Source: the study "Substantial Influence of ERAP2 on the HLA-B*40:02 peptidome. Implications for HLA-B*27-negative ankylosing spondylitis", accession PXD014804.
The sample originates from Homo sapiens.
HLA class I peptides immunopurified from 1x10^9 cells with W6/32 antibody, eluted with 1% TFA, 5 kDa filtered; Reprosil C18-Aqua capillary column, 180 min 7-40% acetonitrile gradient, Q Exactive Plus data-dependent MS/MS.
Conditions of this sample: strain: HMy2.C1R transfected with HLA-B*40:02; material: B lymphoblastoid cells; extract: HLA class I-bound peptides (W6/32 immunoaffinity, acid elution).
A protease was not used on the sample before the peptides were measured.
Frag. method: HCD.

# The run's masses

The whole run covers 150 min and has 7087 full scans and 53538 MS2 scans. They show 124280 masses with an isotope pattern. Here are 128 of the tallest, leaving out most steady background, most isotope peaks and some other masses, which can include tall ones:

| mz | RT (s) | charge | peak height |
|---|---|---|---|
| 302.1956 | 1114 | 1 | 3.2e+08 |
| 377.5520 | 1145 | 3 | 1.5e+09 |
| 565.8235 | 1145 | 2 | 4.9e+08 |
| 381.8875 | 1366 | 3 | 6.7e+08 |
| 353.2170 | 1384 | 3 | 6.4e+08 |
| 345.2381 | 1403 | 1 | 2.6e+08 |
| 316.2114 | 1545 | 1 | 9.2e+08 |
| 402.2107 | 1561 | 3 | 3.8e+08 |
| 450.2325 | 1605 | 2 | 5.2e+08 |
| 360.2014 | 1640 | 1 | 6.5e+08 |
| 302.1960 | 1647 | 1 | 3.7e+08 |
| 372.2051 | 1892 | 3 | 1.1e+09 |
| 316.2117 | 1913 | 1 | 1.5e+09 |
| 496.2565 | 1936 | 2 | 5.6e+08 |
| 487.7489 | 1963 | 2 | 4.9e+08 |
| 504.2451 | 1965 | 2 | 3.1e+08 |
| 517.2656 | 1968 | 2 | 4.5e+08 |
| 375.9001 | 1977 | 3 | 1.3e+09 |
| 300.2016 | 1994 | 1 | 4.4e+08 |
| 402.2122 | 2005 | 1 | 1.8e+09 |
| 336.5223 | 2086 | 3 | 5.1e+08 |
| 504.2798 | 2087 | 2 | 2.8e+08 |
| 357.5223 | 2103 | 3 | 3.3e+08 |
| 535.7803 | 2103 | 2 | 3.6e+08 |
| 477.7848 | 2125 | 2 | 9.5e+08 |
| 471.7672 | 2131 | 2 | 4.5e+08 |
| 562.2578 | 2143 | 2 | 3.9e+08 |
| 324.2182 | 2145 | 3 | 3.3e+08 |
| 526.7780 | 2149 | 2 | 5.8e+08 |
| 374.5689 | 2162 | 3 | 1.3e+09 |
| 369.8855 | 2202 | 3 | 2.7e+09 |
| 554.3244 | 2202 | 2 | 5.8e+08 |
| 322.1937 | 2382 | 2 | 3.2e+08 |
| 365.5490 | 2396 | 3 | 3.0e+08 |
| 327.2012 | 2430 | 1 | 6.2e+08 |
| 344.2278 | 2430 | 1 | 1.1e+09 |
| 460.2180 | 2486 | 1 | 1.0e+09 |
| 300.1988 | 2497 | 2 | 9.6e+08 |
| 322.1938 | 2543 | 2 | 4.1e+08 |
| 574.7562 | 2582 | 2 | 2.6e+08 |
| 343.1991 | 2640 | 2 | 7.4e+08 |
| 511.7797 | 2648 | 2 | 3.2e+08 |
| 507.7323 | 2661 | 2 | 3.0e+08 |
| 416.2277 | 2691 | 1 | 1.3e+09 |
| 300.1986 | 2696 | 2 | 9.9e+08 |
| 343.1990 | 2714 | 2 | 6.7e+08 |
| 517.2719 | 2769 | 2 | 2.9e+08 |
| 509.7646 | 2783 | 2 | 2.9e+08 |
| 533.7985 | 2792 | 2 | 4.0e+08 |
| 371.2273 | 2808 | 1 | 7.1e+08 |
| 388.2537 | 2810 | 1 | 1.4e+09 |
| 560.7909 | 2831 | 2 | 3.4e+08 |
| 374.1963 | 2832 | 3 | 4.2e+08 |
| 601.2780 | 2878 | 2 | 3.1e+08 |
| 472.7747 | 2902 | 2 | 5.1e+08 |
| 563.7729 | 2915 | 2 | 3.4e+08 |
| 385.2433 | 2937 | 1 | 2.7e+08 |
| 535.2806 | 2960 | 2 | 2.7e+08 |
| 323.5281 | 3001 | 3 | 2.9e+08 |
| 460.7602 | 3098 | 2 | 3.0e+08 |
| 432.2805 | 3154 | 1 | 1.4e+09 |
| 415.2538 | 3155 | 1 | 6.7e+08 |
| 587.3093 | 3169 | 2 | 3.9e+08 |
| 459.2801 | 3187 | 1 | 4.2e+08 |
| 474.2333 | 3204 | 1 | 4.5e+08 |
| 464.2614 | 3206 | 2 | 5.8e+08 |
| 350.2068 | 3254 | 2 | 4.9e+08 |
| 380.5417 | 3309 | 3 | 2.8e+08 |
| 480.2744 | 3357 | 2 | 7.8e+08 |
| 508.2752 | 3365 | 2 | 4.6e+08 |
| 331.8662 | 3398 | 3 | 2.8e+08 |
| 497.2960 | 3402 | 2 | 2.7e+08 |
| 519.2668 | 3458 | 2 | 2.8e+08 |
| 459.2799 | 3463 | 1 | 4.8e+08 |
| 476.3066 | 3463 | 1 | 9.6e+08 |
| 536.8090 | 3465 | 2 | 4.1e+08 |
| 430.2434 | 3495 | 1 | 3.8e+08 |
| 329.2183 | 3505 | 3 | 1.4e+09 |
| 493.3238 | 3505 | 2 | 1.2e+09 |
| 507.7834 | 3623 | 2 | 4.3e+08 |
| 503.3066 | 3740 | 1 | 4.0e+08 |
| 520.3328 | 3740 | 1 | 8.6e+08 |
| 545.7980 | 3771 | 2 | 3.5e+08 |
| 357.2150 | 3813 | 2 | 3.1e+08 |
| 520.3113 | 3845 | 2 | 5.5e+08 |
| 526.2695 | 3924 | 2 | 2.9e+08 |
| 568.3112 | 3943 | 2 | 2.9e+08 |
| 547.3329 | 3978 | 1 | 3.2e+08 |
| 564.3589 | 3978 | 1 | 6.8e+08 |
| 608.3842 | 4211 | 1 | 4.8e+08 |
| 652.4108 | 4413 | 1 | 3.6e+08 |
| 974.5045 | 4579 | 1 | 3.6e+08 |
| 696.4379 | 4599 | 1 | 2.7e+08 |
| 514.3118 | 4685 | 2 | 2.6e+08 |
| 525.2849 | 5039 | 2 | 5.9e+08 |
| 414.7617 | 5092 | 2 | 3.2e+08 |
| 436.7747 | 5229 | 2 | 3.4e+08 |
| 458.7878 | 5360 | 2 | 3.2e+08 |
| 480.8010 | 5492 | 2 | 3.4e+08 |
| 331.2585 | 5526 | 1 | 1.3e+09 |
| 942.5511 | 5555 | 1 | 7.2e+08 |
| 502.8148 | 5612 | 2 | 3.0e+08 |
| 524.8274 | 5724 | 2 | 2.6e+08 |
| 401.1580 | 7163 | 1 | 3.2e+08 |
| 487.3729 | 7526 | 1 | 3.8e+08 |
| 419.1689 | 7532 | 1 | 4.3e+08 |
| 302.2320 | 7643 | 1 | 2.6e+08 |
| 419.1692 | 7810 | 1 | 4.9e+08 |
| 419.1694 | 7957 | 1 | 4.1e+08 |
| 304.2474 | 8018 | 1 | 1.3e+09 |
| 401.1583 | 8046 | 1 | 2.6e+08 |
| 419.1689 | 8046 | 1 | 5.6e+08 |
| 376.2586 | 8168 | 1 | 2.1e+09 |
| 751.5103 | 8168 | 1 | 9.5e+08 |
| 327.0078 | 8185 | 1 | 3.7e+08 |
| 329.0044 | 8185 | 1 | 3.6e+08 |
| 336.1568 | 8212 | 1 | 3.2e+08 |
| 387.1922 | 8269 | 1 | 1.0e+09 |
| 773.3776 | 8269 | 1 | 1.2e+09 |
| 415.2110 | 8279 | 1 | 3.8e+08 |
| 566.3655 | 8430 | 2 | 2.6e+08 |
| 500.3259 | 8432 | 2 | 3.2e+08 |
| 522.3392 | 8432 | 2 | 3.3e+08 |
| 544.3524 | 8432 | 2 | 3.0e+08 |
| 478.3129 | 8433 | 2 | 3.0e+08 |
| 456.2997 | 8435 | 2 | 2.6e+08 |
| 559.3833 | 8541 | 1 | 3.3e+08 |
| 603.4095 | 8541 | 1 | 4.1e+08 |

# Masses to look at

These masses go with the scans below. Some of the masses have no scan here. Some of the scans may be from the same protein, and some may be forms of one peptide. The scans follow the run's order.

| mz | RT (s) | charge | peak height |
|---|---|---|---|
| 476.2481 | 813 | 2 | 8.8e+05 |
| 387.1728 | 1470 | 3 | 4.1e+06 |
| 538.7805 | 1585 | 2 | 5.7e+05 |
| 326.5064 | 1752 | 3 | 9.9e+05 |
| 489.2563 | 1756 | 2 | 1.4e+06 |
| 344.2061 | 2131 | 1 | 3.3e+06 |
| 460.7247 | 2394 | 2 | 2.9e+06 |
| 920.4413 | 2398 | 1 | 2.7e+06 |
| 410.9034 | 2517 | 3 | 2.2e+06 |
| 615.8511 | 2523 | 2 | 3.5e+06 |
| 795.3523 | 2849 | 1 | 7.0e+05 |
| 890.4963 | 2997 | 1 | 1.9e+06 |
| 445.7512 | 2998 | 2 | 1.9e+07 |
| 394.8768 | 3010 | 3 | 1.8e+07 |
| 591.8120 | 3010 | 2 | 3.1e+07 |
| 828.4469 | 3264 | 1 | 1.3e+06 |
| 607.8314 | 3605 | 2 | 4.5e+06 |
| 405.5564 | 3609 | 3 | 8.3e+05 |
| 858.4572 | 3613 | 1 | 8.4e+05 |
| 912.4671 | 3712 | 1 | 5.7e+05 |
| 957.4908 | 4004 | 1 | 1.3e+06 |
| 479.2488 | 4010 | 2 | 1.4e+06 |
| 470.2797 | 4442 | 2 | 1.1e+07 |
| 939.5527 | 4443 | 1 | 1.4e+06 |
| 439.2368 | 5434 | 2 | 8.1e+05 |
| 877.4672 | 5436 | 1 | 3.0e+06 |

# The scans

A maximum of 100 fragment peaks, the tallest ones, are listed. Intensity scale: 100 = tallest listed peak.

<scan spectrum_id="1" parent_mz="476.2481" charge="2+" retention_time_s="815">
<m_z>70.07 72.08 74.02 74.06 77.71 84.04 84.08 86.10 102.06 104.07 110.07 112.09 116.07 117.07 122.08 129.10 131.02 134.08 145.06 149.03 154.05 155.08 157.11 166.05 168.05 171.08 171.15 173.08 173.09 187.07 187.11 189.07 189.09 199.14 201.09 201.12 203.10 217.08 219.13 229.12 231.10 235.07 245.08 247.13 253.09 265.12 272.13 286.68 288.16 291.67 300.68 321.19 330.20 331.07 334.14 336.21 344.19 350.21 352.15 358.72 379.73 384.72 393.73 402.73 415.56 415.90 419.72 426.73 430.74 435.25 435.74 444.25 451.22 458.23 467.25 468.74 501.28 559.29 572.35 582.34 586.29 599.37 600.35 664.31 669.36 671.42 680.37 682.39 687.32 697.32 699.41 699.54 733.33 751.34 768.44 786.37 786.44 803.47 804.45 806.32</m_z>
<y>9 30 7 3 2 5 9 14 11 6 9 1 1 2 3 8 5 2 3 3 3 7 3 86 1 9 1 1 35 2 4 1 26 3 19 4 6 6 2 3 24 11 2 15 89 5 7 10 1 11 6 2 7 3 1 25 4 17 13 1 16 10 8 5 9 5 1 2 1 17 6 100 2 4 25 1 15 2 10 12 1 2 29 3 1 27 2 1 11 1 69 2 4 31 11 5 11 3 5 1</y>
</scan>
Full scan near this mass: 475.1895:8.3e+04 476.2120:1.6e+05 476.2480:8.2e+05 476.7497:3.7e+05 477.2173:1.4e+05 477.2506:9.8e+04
Peptide call: RDTKVVSM(+15.99)
Assignment confidence: 99%
Fragment ions: 166.05 -> y1 | 253.09 -> y2 | 352.15 -> y3 | 451.22 -> y4 | 680.37 -> y6 | 272.13 -> b2 | 501.28 -> b4 | 600.35 -> b5 | 300.68 -> b5++ | 699.41 -> b6 | 350.21 -> b6++ | 786.44 -> b7 | 393.73 -> b7++ | 102.06 -> y1-CH4SO | 189.09 -> y2-CH4SO | 235.07 -> y2-H2O | 288.16 -> y3-CH4SO | 334.14 -> y3-H2O | 582.34 -> b5-H2O | 291.67 -> b5-H2O++ | 682.39 -> b6-NH3 | 384.72 -> b7-H2O++ | 572.35 -> a5 | 671.42 -> a6 | 444.25 -> prec-CH4SO++ | 467.25 -> prec-H2O++ | 171.15 -> internal VV-CO | 187.11 -> internal VS | 199.14 -> internal VV | 217.08 -> internal DT | 72.08 -> Imm-V | 74.06 -> Imm-T | 84.08 -> Imm-K-NH3 | 112.09 -> Imm-R-NH3

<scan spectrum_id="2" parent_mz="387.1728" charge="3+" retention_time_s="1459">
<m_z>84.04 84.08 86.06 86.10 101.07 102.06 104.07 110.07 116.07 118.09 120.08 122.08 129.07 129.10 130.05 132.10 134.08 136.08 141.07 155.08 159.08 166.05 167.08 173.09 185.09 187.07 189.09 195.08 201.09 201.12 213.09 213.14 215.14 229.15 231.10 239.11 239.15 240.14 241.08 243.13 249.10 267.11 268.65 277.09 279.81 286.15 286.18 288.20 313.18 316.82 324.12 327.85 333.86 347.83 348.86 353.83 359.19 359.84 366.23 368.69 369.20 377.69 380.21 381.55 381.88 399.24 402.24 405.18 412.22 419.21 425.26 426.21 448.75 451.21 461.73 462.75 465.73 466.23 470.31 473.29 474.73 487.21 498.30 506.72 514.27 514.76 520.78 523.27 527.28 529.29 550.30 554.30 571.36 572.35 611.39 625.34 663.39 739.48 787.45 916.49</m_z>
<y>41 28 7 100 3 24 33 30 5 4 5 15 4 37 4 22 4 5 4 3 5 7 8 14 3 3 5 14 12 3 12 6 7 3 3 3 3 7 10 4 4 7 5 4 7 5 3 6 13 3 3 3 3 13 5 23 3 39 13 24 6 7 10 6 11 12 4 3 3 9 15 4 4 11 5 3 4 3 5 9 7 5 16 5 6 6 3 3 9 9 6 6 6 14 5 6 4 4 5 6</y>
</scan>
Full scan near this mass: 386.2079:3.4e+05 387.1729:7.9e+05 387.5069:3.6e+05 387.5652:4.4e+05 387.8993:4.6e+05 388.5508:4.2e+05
Peptide call: EEM(+15.99)EAEHRL
Assignment confidence: 99%
Fragment ions: 132.10 -> y1 | 288.20 -> y2 | 425.26 -> y3 | 213.14 -> y3++ | 554.30 -> y4 | 625.34 -> y5 | 313.18 -> y5++ | 377.69 -> y6++ | 451.21 -> y7++ | 268.65 -> y4-H2O++ | 368.69 -> y6-H2O++ | 419.21 -> y7-CH4SO++ | 506.72 -> y8-H2O++ | 241.08 -> b2-H2O | 102.06 -> a1 | 231.10 -> a2 | 84.04 -> Imm-E-H2O | 86.10 -> Imm-L/I | 110.07 -> Imm-H

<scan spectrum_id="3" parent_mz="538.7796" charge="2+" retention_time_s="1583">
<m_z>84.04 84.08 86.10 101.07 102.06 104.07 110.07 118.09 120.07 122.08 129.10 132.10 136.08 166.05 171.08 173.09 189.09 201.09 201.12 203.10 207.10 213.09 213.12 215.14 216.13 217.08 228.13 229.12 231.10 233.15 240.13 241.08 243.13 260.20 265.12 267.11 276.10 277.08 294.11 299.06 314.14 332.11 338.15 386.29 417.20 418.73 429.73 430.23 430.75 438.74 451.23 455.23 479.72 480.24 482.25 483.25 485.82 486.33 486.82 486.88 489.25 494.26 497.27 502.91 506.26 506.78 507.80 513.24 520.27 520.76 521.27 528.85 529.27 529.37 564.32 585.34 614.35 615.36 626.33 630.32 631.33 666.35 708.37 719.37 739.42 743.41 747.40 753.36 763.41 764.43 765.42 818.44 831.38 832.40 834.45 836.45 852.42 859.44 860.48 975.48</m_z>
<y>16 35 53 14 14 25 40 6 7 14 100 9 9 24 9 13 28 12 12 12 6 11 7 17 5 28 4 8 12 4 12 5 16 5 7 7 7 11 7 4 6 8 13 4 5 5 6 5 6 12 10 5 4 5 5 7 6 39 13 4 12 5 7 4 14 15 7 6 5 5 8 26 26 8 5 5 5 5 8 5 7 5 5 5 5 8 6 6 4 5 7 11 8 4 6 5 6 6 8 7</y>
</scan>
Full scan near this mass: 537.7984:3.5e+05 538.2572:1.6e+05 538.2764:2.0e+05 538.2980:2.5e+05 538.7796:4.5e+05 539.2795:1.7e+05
Peptide call: AEHLIAQHSA
Assignment confidence: 99%
Fragment ions: 314.14 -> y3 | 513.24 -> y5 | 626.33 -> y6 | 739.42 -> y7 | 438.74 -> y8++ | 201.09 -> b2 | 338.15 -> b3 | 451.23 -> b4 | 564.32 -> b5 | 763.41 -> b7 | 494.26 -> b9++ | 859.44 -> y8-NH3 | 429.73 -> y8-H2O++ | 430.23 -> y8-NH3++ | 173.09 -> a2 | 84.04 -> Imm-E-H2O | 86.10 -> Imm-L/I | 101.07 -> Imm-Q | 102.06 -> Imm-E | 110.07 -> Imm-H

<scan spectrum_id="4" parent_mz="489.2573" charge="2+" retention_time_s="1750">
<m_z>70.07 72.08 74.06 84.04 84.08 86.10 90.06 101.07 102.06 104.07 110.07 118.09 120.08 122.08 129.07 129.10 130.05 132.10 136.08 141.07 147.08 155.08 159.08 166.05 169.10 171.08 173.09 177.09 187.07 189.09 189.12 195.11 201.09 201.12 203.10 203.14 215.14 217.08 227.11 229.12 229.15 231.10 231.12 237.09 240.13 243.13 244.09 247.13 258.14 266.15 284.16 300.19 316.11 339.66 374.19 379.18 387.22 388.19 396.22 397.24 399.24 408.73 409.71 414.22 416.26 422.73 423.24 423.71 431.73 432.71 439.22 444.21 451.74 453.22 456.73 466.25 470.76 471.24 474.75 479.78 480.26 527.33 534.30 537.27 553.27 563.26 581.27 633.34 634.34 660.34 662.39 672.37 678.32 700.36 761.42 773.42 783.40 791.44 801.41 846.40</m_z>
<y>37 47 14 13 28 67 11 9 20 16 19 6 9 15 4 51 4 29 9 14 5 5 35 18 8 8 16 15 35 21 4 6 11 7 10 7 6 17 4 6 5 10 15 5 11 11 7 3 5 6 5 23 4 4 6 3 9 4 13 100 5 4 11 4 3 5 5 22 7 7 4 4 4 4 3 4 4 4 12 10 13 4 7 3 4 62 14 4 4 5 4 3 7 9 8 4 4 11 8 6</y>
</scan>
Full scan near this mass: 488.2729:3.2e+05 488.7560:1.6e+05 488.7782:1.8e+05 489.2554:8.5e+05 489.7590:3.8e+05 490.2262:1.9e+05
Peptide call: GEEKHPPAL
Assignment confidence: 99%
Fragment ions: 132.10 -> y1 | 203.14 -> y2 | 300.19 -> y3 | 397.24 -> y4 | 534.30 -> y5 | 791.44 -> y7 | 396.22 -> y7++ | 187.07 -> b2 | 316.11 -> b3 | 444.21 -> b4 | 581.27 -> b5 | 678.32 -> b6 | 339.66 -> b6++ | 388.19 -> b7++ | 846.40 -> b8 | 423.71 -> b8++ | 773.42 -> y7-H2O | 387.22 -> y7-H2O++ | 451.74 -> y8-H2O++ | 563.26 -> b5-H2O | 379.18 -> b7-H2O++ | 159.08 -> a2 | 553.27 -> a5 | 169.10 -> internal PA | 195.11 -> internal PP | 240.13 -> internal EK-H2O | 258.14 -> internal EK | 266.15 -> internal PPA | 70.07 -> Imm-P | 84.04 -> Imm-E-H2O | 84.08 -> Imm-K-NH3 | 86.10 -> Imm-L/I | 102.06 -> Imm-E | 110.07 -> Imm-H

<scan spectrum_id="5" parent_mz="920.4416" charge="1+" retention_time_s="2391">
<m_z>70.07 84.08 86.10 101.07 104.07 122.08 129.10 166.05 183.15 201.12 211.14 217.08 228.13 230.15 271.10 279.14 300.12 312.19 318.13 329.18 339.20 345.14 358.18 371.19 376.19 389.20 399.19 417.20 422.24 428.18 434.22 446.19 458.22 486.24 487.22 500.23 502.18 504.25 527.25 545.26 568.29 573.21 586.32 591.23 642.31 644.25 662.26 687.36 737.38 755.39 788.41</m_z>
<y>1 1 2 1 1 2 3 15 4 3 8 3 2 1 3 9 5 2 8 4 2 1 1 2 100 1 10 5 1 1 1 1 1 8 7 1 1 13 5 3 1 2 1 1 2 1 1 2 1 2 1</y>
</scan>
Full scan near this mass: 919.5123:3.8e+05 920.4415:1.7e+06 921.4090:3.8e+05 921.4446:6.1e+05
Peptide call: SETVQPIM(+15.99)
Assignment confidence: 99%
Fragment ions: 166.05 -> y1 | 279.14 -> y2 | 376.19 -> y3 | 504.25 -> y4 | 217.08 -> b2 | 318.13 -> b3 | 417.20 -> b4 | 545.26 -> b5 | 642.31 -> b6 | 755.39 -> b7 | 312.19 -> y3-CH4SO | 358.18 -> y3-H2O | 486.24 -> y4-H2O | 487.22 -> y4-NH3 | 399.19 -> b4-H2O | 527.25 -> b5-H2O | 737.38 -> b7-H2O | 389.20 -> a4 | 183.15 -> internal PI-CO | 201.12 -> internal TV | 211.14 -> internal PI | 228.13 -> internal VQ | 329.18 -> internal TVQ | 339.20 -> internal QPI | 70.07 -> Imm-P | 86.10 -> Imm-L/I | 101.07 -> Imm-Q
Likely interfering peptide: GEIGTKTTL, 1+, precursor 919.51. Ions: 458.22 -> b5 | 586.32 -> b6 | 687.36 -> b7 | 788.41 -> b8

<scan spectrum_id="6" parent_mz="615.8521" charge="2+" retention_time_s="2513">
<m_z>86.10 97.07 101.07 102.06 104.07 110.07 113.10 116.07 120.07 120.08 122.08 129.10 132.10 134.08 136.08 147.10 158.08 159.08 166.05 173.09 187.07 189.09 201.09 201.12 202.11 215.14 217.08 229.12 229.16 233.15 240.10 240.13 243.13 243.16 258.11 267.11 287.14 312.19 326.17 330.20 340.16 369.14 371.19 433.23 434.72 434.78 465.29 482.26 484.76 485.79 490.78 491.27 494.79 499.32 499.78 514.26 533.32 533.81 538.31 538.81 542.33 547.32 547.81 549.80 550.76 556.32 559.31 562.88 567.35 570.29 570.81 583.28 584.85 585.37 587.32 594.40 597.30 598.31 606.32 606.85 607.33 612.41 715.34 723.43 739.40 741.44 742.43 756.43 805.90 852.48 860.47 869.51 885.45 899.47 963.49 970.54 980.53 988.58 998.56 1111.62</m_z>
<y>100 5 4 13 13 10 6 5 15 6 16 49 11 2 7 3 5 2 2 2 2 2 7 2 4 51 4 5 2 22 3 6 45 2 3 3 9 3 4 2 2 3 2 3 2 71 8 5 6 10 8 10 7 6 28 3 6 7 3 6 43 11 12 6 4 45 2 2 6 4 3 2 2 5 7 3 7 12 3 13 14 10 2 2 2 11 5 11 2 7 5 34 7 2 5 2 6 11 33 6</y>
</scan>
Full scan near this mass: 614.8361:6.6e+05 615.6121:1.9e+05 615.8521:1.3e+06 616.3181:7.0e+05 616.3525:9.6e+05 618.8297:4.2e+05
Peptide call: LEKKIEQELT
Assignment confidence: 99%
Fragment ions: 120.07 -> y1 | 233.15 -> y2 | 860.47 -> y7 | 988.58 -> y8 | 494.79 -> y8++ | 559.31 -> y9++ | 243.13 -> b2 | 499.32 -> b4 | 612.41 -> b5 | 741.44 -> b6 | 869.51 -> b7 | 998.56 -> b8 | 499.78 -> b8++ | 1111.62 -> b9 | 556.32 -> b9++ | 102.06 -> y1-H2O | 485.79 -> y8-H2O++ | 594.40 -> b5-H2O | 723.43 -> b6-H2O | 852.48 -> b7-NH3 | 980.53 -> b8-H2O | 490.78 -> b8-H2O++ | 491.27 -> b8-NH3++ | 547.32 -> b9-H2O++ | 547.81 -> b9-NH3++ | 215.14 -> a2 | 606.85 -> prec-H2O++ | 607.33 -> prec-NH3++ | 240.10 -> internal EQ-H2O | 258.11 -> internal EQ | 371.19 -> internal IEQ | 86.10 -> Imm-L/I | 101.07 -> Imm-Q

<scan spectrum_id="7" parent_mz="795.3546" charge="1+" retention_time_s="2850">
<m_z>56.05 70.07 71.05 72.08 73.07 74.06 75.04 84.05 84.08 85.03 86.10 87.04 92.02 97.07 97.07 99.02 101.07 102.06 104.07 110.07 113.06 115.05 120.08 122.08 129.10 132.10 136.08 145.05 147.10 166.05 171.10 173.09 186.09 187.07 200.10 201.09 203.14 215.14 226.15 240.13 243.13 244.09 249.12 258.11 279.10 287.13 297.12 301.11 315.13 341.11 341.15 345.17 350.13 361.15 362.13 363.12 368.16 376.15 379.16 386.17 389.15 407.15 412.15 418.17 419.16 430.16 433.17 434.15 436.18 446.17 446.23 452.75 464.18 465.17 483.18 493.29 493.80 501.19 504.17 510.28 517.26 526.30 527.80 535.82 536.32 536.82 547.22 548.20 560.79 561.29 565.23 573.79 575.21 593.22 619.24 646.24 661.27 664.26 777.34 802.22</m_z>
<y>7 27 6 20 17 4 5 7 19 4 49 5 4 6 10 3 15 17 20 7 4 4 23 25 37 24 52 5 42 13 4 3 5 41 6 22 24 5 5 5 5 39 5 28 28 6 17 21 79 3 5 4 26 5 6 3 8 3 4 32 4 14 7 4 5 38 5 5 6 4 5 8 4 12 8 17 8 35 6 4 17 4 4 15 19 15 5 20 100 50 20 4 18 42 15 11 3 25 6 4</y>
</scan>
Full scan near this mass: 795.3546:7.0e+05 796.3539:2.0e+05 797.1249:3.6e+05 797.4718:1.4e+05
Peptide call: YDAGGEAL
Assignment confidence: 99%
Fragment ions: 132.10 -> y1 | 203.14 -> y2 | 446.23 -> y5 | 517.26 -> y6 | 279.10 -> b2 | 350.13 -> b3 | 407.15 -> b4 | 464.18 -> b5 | 593.22 -> b6 | 664.26 -> b7 | 389.15 -> b4-H2O | 446.17 -> b5-H2O | 575.21 -> b6-H2O | 646.24 -> b7-H2O | 379.16 -> a4 | 436.18 -> a5 | 565.23 -> a6 | 777.34 -> prec-H2O | 186.09 -> internal AGG | 244.09 -> internal DAG | 258.11 -> internal GEA | 301.11 -> internal DAGG | 315.13 -> internal AGGE | 84.05 -> Imm-E-H2O | 86.10 -> Imm-L/I | 102.06 -> Imm-E | 136.08 -> Imm-Y

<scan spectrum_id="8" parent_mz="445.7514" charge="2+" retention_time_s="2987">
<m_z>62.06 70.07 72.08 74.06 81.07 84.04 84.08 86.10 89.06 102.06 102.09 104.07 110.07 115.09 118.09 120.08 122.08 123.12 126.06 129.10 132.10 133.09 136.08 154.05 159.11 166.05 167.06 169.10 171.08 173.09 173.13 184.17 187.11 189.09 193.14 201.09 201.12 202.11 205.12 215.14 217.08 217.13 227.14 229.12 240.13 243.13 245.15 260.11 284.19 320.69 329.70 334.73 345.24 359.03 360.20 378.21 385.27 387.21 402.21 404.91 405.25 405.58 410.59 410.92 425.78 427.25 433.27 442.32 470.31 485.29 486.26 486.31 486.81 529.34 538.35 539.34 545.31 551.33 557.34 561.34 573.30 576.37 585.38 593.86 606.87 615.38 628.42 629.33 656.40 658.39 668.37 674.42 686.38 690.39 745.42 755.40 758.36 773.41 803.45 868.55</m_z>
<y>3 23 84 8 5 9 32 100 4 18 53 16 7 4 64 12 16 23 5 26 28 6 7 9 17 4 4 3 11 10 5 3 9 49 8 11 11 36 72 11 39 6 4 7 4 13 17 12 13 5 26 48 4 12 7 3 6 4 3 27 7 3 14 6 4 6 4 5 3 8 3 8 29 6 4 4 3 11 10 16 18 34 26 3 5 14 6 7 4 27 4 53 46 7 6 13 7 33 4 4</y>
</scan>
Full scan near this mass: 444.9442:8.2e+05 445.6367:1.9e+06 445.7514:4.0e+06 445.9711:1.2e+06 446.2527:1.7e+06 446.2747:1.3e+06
Peptide call: SEIRSISV
Assignment confidence: 98%
Fragment ions: 118.09 -> y1 | 205.12 -> y2 | 561.34 -> y5 | 674.42 -> y6 | 803.45 -> y7 | 217.08 -> b2 | 573.30 -> b5 | 686.38 -> b6 | 773.41 -> b7 | 387.21 -> b7++ | 187.11 -> y2-H2O | 656.40 -> y6-H2O | 668.37 -> b6-H2O | 755.40 -> b7-H2O | 378.21 -> b7-H2O++ | 189.09 -> a2 | 545.31 -> a5 | 658.39 -> a6 | 745.42 -> a7 | 470.31 -> internal IRSI | 72.08 -> Imm-V | 84.04 -> Imm-E-H2O | 86.10 -> Imm-L/I | 102.06 -> Imm-E

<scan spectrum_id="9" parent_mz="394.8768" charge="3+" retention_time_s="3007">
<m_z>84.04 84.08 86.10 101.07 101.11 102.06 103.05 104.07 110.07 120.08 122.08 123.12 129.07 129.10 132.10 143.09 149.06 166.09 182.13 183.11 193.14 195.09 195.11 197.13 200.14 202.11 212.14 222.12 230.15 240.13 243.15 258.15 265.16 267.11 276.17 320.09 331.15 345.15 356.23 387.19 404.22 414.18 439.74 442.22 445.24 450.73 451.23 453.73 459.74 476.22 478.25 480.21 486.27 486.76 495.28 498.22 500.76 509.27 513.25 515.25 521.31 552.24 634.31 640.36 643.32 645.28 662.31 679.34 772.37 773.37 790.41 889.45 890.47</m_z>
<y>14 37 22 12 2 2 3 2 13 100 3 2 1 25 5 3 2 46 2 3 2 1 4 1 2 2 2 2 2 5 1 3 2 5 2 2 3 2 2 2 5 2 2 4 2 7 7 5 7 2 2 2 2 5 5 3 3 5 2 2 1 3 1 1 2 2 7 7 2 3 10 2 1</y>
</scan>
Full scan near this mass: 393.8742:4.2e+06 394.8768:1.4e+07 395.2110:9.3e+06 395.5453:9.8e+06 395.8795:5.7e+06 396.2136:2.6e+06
Peptide call: KEEQFKQVF
Assignment confidence: 99%
Fragment ions: 166.09 -> y1 | 265.16 -> y2 | 521.31 -> y4 | 258.15 -> b2 | 387.19 -> b3 | 515.25 -> b4 | 662.31 -> b5 | 790.41 -> b6 | 459.74 -> b7++ | 509.27 -> b8++ | 240.13 -> b2-H2O | 498.22 -> b4-NH3 | 645.28 -> b5-NH3 | 773.37 -> b6-NH3 | 450.73 -> b7-H2O++ | 451.23 -> b7-NH3++ | 500.76 -> b8-NH3++ | 101.11 -> a1 | 230.15 -> a2 | 276.17 -> internal FK | 356.23 -> internal KQV | 84.04 -> Imm-E-H2O | 84.08 -> Imm-K-NH3 | 101.07 -> Imm-Q | 102.06 -> Imm-E | 120.08 -> Imm-F

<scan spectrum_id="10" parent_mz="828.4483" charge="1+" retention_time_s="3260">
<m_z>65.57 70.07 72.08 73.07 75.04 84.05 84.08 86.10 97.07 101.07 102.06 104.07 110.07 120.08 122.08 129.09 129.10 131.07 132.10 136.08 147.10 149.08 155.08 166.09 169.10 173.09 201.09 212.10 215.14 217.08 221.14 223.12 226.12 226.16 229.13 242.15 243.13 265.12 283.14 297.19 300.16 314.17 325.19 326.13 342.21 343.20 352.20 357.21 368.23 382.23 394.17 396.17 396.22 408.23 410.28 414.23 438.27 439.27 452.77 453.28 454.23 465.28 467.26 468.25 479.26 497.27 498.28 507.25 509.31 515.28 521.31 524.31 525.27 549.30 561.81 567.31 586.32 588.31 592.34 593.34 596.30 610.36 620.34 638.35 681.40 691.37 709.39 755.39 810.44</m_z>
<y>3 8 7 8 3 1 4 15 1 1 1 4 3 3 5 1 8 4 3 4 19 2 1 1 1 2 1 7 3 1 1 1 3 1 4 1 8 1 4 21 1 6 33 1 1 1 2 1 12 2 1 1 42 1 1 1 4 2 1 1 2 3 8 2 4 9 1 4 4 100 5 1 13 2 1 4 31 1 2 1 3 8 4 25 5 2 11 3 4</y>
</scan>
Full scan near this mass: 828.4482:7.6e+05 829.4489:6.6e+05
Peptide call: LEAPGGIAT
Assignment confidence: 99%
Fragment ions: 515.28 -> y6 | 586.32 -> y7 | 243.13 -> b2 | 314.17 -> b3 | 468.25 -> b5 | 525.27 -> b6 | 638.35 -> b7 | 709.39 -> b8 | 173.09 -> y2-H2O | 343.20 -> y4-H2O | 497.27 -> y6-H2O | 507.25 -> b6-H2O | 620.34 -> b7-H2O | 691.37 -> b8-H2O | 215.14 -> a2 | 610.36 -> a7 | 810.44 -> prec-H2O | 155.08 -> internal PG | 169.10 -> internal AP | 201.09 -> internal EA | 212.10 -> internal PGG | 226.12 -> internal APG | 242.15 -> internal GIA | 283.14 -> internal APGG | 325.19 -> internal PGGI | 396.22 -> internal PGGIA | 70.07 -> Imm-P | 84.05 -> Imm-E-H2O | 86.10 -> Imm-L/I | 102.06 -> Imm-E

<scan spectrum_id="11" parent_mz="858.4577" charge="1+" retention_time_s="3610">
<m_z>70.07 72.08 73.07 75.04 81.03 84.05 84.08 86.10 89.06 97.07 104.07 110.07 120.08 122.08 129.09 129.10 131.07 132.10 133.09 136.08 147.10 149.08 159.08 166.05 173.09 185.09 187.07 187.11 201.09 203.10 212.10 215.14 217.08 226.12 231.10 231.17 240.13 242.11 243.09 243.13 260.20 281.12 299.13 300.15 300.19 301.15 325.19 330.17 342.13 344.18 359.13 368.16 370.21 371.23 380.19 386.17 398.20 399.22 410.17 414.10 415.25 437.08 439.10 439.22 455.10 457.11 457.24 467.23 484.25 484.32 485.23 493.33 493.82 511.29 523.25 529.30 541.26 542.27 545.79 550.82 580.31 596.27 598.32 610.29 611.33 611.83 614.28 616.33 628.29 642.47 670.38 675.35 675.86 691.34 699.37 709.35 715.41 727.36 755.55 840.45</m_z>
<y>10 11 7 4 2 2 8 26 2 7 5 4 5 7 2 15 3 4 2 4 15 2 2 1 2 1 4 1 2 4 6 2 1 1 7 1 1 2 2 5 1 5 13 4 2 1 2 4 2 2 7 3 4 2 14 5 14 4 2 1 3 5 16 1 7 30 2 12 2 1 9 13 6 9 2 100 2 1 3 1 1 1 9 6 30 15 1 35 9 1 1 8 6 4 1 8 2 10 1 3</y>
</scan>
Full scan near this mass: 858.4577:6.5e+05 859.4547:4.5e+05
Peptide call: IESPGGSVL
Assignment confidence: 99%
Fragment ions: 132.10 -> y1 | 231.17 -> y2 | 529.30 -> y6 | 616.33 -> y7 | 243.13 -> b2 | 330.17 -> b3 | 484.25 -> b5 | 541.26 -> b6 | 628.29 -> b7 | 727.36 -> b8 | 511.29 -> y6-H2O | 598.32 -> y7-H2O | 523.25 -> b6-H2O | 610.29 -> b7-H2O | 709.35 -> b8-H2O | 215.14 -> a2 | 699.37 -> a8 | 840.45 -> prec-H2O | 212.10 -> internal PGG | 242.11 -> internal SPG | 299.13 -> internal SPGG | 301.15 -> internal GGSV | 398.20 -> internal PGGSV | 70.07 -> Imm-P | 72.08 -> Imm-V | 84.05 -> Imm-E-H2O | 86.10 -> Imm-L/I

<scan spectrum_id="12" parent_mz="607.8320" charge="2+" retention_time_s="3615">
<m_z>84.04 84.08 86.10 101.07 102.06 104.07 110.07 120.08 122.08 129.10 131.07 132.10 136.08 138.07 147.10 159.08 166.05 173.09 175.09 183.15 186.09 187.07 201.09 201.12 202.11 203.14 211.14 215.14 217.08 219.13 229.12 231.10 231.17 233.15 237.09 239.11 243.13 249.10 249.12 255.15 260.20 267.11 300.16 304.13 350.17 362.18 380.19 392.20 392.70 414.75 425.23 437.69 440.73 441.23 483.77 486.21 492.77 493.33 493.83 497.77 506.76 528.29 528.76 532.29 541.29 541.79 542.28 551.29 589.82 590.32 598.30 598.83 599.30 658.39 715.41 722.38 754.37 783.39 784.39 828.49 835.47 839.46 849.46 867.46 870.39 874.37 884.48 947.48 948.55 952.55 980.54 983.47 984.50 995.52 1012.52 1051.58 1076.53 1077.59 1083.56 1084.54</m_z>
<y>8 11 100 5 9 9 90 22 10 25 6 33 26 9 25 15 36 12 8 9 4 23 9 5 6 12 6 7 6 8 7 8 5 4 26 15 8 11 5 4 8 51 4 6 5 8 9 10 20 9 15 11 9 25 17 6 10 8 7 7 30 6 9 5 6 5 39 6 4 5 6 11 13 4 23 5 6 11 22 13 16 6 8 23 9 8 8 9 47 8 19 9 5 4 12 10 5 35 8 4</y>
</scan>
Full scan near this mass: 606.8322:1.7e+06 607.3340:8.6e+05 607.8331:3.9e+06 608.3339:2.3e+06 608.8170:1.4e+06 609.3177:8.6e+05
Peptide call: HEILREAYAL
Assignment confidence: 99%
Fragment ions: 132.10 -> y1 | 203.14 -> y2 | 722.38 -> y6 | 835.47 -> y7 | 948.55 -> y8 | 1077.59 -> y9 | 267.11 -> b2 | 380.19 -> b3 | 849.46 -> b7 | 425.23 -> b7++ | 1012.52 -> b8 | 506.76 -> b8++ | 1083.56 -> b9 | 542.28 -> b9++ | 249.10 -> b2-H2O | 362.18 -> b3-H2O | 239.11 -> a2 | 598.83 -> prec-H2O++ | 173.09 -> internal EA-CO | 201.09 -> internal EA | 215.14 -> internal EI-CO | 243.13 -> internal EI | 84.04 -> Imm-E-H2O | 86.10 -> Imm-L/I | 102.06 -> Imm-E | 110.07 -> Imm-H | 136.08 -> Imm-Y

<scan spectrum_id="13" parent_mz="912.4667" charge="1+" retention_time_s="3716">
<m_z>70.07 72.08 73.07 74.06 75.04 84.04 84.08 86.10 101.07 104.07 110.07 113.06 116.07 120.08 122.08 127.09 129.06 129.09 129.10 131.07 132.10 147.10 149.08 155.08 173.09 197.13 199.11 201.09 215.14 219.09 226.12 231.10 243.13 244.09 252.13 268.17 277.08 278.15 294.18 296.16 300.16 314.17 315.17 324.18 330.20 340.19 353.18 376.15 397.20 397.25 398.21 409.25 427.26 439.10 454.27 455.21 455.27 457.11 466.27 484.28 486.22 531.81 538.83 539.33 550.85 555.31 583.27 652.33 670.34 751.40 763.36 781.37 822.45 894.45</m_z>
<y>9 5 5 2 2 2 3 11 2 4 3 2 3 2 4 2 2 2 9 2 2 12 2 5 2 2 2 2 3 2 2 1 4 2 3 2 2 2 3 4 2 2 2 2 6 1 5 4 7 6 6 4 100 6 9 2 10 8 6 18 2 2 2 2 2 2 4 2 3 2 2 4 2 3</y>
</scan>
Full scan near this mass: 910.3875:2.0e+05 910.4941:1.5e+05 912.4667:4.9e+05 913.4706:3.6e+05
Peptide call: LEDAGPPTL
Assignment confidence: 98%
Fragment ions: 132.10 -> y1 | 330.20 -> y3 | 427.26 -> y4 | 484.28 -> y5 | 670.34 -> y7 | 243.13 -> b2 | 486.22 -> b5 | 583.27 -> b6 | 781.37 -> b8 | 409.25 -> y4-H2O | 466.27 -> y5-H2O | 652.33 -> y7-H2O | 763.36 -> b8-H2O | 215.14 -> a2 | 894.45 -> prec-H2O | 127.09 -> internal GP-CO | 155.08 -> internal GP | 199.11 -> internal PT | 226.12 -> internal AGP | 244.09 -> internal DAG | 252.13 -> internal GPP | 278.15 -> internal PPT-H2O | 296.16 -> internal PPT | 353.18 -> internal GPPT | 70.07 -> Imm-P | 74.06 -> Imm-T | 84.04 -> Imm-E-H2O | 86.10 -> Imm-L/I

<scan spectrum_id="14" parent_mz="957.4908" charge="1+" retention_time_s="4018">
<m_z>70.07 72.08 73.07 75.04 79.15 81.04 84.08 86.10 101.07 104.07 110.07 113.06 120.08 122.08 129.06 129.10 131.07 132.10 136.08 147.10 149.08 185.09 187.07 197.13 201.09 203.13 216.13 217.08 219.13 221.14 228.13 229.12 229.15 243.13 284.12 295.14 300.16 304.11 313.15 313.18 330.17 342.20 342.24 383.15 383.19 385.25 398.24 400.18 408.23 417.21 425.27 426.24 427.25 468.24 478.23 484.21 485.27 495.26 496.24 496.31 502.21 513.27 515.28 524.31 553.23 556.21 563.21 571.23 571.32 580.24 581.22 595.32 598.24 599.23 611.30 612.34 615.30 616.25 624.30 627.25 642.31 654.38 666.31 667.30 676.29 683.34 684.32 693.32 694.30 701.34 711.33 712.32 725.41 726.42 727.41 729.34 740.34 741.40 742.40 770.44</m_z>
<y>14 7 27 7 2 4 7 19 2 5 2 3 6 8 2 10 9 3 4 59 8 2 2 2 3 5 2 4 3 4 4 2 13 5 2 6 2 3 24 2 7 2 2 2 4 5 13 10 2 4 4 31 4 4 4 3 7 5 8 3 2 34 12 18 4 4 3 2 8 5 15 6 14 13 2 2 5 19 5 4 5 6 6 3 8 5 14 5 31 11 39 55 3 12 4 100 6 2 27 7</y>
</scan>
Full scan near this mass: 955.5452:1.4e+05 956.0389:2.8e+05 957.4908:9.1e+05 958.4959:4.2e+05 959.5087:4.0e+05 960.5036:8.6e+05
Peptide call: SESPTNIPL
Assignment confidence: 99%
Fragment ions: 132.10 -> y1 | 229.15 -> y2 | 342.24 -> y3 | 654.38 -> y6 | 741.40 -> y7 | 217.08 -> b2 | 304.11 -> b3 | 502.21 -> b5 | 616.25 -> b6 | 729.34 -> b7 | 383.15 -> b4-H2O | 484.21 -> b5-H2O | 598.24 -> b6-H2O | 599.23 -> b6-NH3 | 711.33 -> b7-H2O | 712.32 -> b7-NH3 | 701.34 -> a7 | 295.14 -> internal PTN-H2O | 313.15 -> internal PTN | 400.18 -> internal SPTN | 426.24 -> internal PTNI | 70.07 -> Imm-P | 86.10 -> Imm-L/I

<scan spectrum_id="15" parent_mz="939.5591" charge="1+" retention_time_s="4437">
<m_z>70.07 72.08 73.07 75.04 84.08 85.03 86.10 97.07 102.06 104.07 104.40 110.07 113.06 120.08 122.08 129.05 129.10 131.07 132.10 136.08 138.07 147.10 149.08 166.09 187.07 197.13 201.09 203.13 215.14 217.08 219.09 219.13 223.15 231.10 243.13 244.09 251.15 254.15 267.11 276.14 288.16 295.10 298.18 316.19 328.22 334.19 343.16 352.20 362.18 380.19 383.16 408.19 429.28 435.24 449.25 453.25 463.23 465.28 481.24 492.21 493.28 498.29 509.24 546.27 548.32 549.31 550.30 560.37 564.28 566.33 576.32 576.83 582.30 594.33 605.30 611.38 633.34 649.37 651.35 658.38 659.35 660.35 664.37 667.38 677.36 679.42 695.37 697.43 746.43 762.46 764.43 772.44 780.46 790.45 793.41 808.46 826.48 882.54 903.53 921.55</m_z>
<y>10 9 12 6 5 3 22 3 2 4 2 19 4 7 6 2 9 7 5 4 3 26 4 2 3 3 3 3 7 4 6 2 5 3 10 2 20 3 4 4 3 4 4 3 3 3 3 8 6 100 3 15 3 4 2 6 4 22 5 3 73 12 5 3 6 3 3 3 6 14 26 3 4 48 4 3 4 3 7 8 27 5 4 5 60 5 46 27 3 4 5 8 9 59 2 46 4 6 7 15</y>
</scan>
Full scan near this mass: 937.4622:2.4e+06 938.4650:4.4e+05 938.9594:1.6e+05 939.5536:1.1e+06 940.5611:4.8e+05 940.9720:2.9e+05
Peptide call: IEHLTTLL
Assignment confidence: 90%
Fragment ions: 132.10 -> y1 | 560.37 -> y5 | 697.43 -> y6 | 243.13 -> b2 | 380.19 -> b3 | 493.28 -> b4 | 594.33 -> b5 | 695.37 -> b6 | 808.46 -> b7 | 328.22 -> y3-H2O | 429.28 -> y4-H2O | 576.32 -> b5-H2O | 677.36 -> b6-H2O | 790.45 -> b7-H2O | 215.14 -> a2 | 352.20 -> a3 | 465.28 -> a4 | 566.33 -> a5 | 780.46 -> a7 | 921.55 -> prec-H2O | 223.15 -> internal HL-CO | 251.15 -> internal HL | 267.11 -> internal EH | 298.18 -> internal LTT-H2O | 316.19 -> internal LTT | 453.25 -> internal HLTT | 481.24 -> internal EHLT | 86.10 -> Imm-L/I | 102.06 -> Imm-E | 110.07 -> Imm-H

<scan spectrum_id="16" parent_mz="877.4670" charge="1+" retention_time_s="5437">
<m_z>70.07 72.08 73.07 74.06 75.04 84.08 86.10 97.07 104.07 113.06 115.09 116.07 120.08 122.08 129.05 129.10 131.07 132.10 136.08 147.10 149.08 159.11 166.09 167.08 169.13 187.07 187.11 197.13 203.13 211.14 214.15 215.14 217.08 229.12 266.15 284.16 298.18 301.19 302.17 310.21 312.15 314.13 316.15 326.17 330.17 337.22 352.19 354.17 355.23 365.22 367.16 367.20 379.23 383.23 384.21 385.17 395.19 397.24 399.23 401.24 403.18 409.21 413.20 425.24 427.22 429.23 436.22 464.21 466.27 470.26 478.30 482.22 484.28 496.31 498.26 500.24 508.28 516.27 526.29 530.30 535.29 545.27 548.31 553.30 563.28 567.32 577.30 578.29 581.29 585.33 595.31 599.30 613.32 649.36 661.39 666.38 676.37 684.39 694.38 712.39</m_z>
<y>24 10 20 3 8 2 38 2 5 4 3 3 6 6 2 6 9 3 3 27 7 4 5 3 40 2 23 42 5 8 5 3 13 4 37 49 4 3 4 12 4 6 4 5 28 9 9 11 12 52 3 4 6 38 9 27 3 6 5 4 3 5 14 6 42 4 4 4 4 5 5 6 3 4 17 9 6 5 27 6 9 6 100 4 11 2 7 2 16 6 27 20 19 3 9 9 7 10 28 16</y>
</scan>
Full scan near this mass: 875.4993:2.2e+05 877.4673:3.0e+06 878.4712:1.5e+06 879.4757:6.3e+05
Peptide call: TDLPVSVF
Assignment confidence: 99%
Fragment ions: 166.09 -> y1 | 352.19 -> y3 | 548.31 -> y5 | 661.39 -> y6 | 217.08 -> b2 | 330.17 -> b3 | 427.22 -> b4 | 526.29 -> b5 | 613.32 -> b6 | 712.39 -> b7 | 530.30 -> y5-H2O | 409.21 -> b4-H2O | 508.28 -> b5-H2O | 595.31 -> b6-H2O | 694.38 -> b7-H2O | 74.06 -> a1 | 302.17 -> a3 | 585.33 -> a6 | 684.39 -> a7 | 266.15 -> internal PVS-H2O | 284.16 -> internal PVS | 310.21 -> internal LPV | 326.17 -> internal DLP | 383.23 -> internal PVSV | 397.24 -> internal LPVS | 425.24 -> internal DLPV | 70.07 -> Imm-P | 72.08 -> Imm-V | 86.10 -> Imm-L/I | 120.08 -> Imm-F

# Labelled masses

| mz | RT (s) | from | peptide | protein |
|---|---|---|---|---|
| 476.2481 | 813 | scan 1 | RDTKVVSM(+15.99) | POLD1 |
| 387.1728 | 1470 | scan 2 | EEM(+15.99)EAEHRL | POLD1 |
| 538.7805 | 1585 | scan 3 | AEHLIAQHSA | COPS6 |
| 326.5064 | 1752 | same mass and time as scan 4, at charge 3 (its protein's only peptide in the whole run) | GEEKHPPAL | CIC (rests on one peptide) |
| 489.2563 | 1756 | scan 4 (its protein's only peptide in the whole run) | GEEKHPPAL | CIC (rests on one peptide) |
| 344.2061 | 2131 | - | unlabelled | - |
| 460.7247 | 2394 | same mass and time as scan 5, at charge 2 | SETVQPIM(+15.99) | COPS8 |
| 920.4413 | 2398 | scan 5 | SETVQPIM(+15.99) | COPS8 |
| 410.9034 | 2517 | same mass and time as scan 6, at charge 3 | LEKKIEQELT | CHMP4B |
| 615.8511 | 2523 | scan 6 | LEKKIEQELT | CHMP4B |
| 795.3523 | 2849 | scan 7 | YDAGGEAL | HUWE1 |
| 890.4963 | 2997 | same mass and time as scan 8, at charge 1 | SEIRSISV | HUWE1 |
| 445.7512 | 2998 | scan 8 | SEIRSISV | HUWE1 |
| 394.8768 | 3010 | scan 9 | KEEQFKQVF | COPS6 |
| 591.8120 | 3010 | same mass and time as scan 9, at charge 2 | KEEQFKQVF | COPS6 |
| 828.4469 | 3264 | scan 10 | LEAPGGIAT | COPS8 |
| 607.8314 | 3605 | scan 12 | HEILREAYAL | COPS6 |
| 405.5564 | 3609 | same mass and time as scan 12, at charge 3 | HEILREAYAL | COPS6 |
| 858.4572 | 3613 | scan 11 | IESPGGSVL | HUWE1 |
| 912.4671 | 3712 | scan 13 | LEDAGPPTL | PLEKHG2 |
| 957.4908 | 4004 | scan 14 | SESPTNIPL | PLEKHG2 |
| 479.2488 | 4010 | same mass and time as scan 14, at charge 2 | SESPTNIPL | PLEKHG2 |
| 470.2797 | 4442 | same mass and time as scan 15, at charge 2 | IEHLTTLL | HUWE1 |
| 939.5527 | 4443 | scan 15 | IEHLTTLL | HUWE1 |
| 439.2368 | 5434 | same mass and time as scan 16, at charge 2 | TDLPVSVF | COPS6 |
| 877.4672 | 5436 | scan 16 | TDLPVSVF | COPS6 |

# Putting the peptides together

- Scans 1 and 2: 2 peptides of DNA polymerase delta catalytic subunit (POLD1, P28340). These scans cover residues 42-50 and 444-451 of its 1107 residues.
- Scans 3, 9, 12 and 16: 4 peptides of COP9 signalosome complex subunit 6 (COPS6, Q7L5N1). These scans cover residues 108-116, 161-168, 218-227 and 254-263 of its 327 residues.
- Scans 5 and 10: 2 peptides of COP9 signalosome complex subunit 8 (COPS8, Q99627). These scans cover residues 25-33 and 99-106 of its 209 residues.
- Scans 7, 8, 11 and 15: 4 peptides of E3 ubiquitin-protein ligase HUWE1 (HUWE1, Q7Z6Z7). These scans cover residues 116-123, 396-403, 862-870 and 915-922 of its 4374 residues.
- Scans 13 and 14: 2 peptides of Pleckstrin homology domain-containing family G member 2 (PLEKHG2, Q9H7P9). These scans cover residues 527-535 and 1047-1055 of its 1386 residues.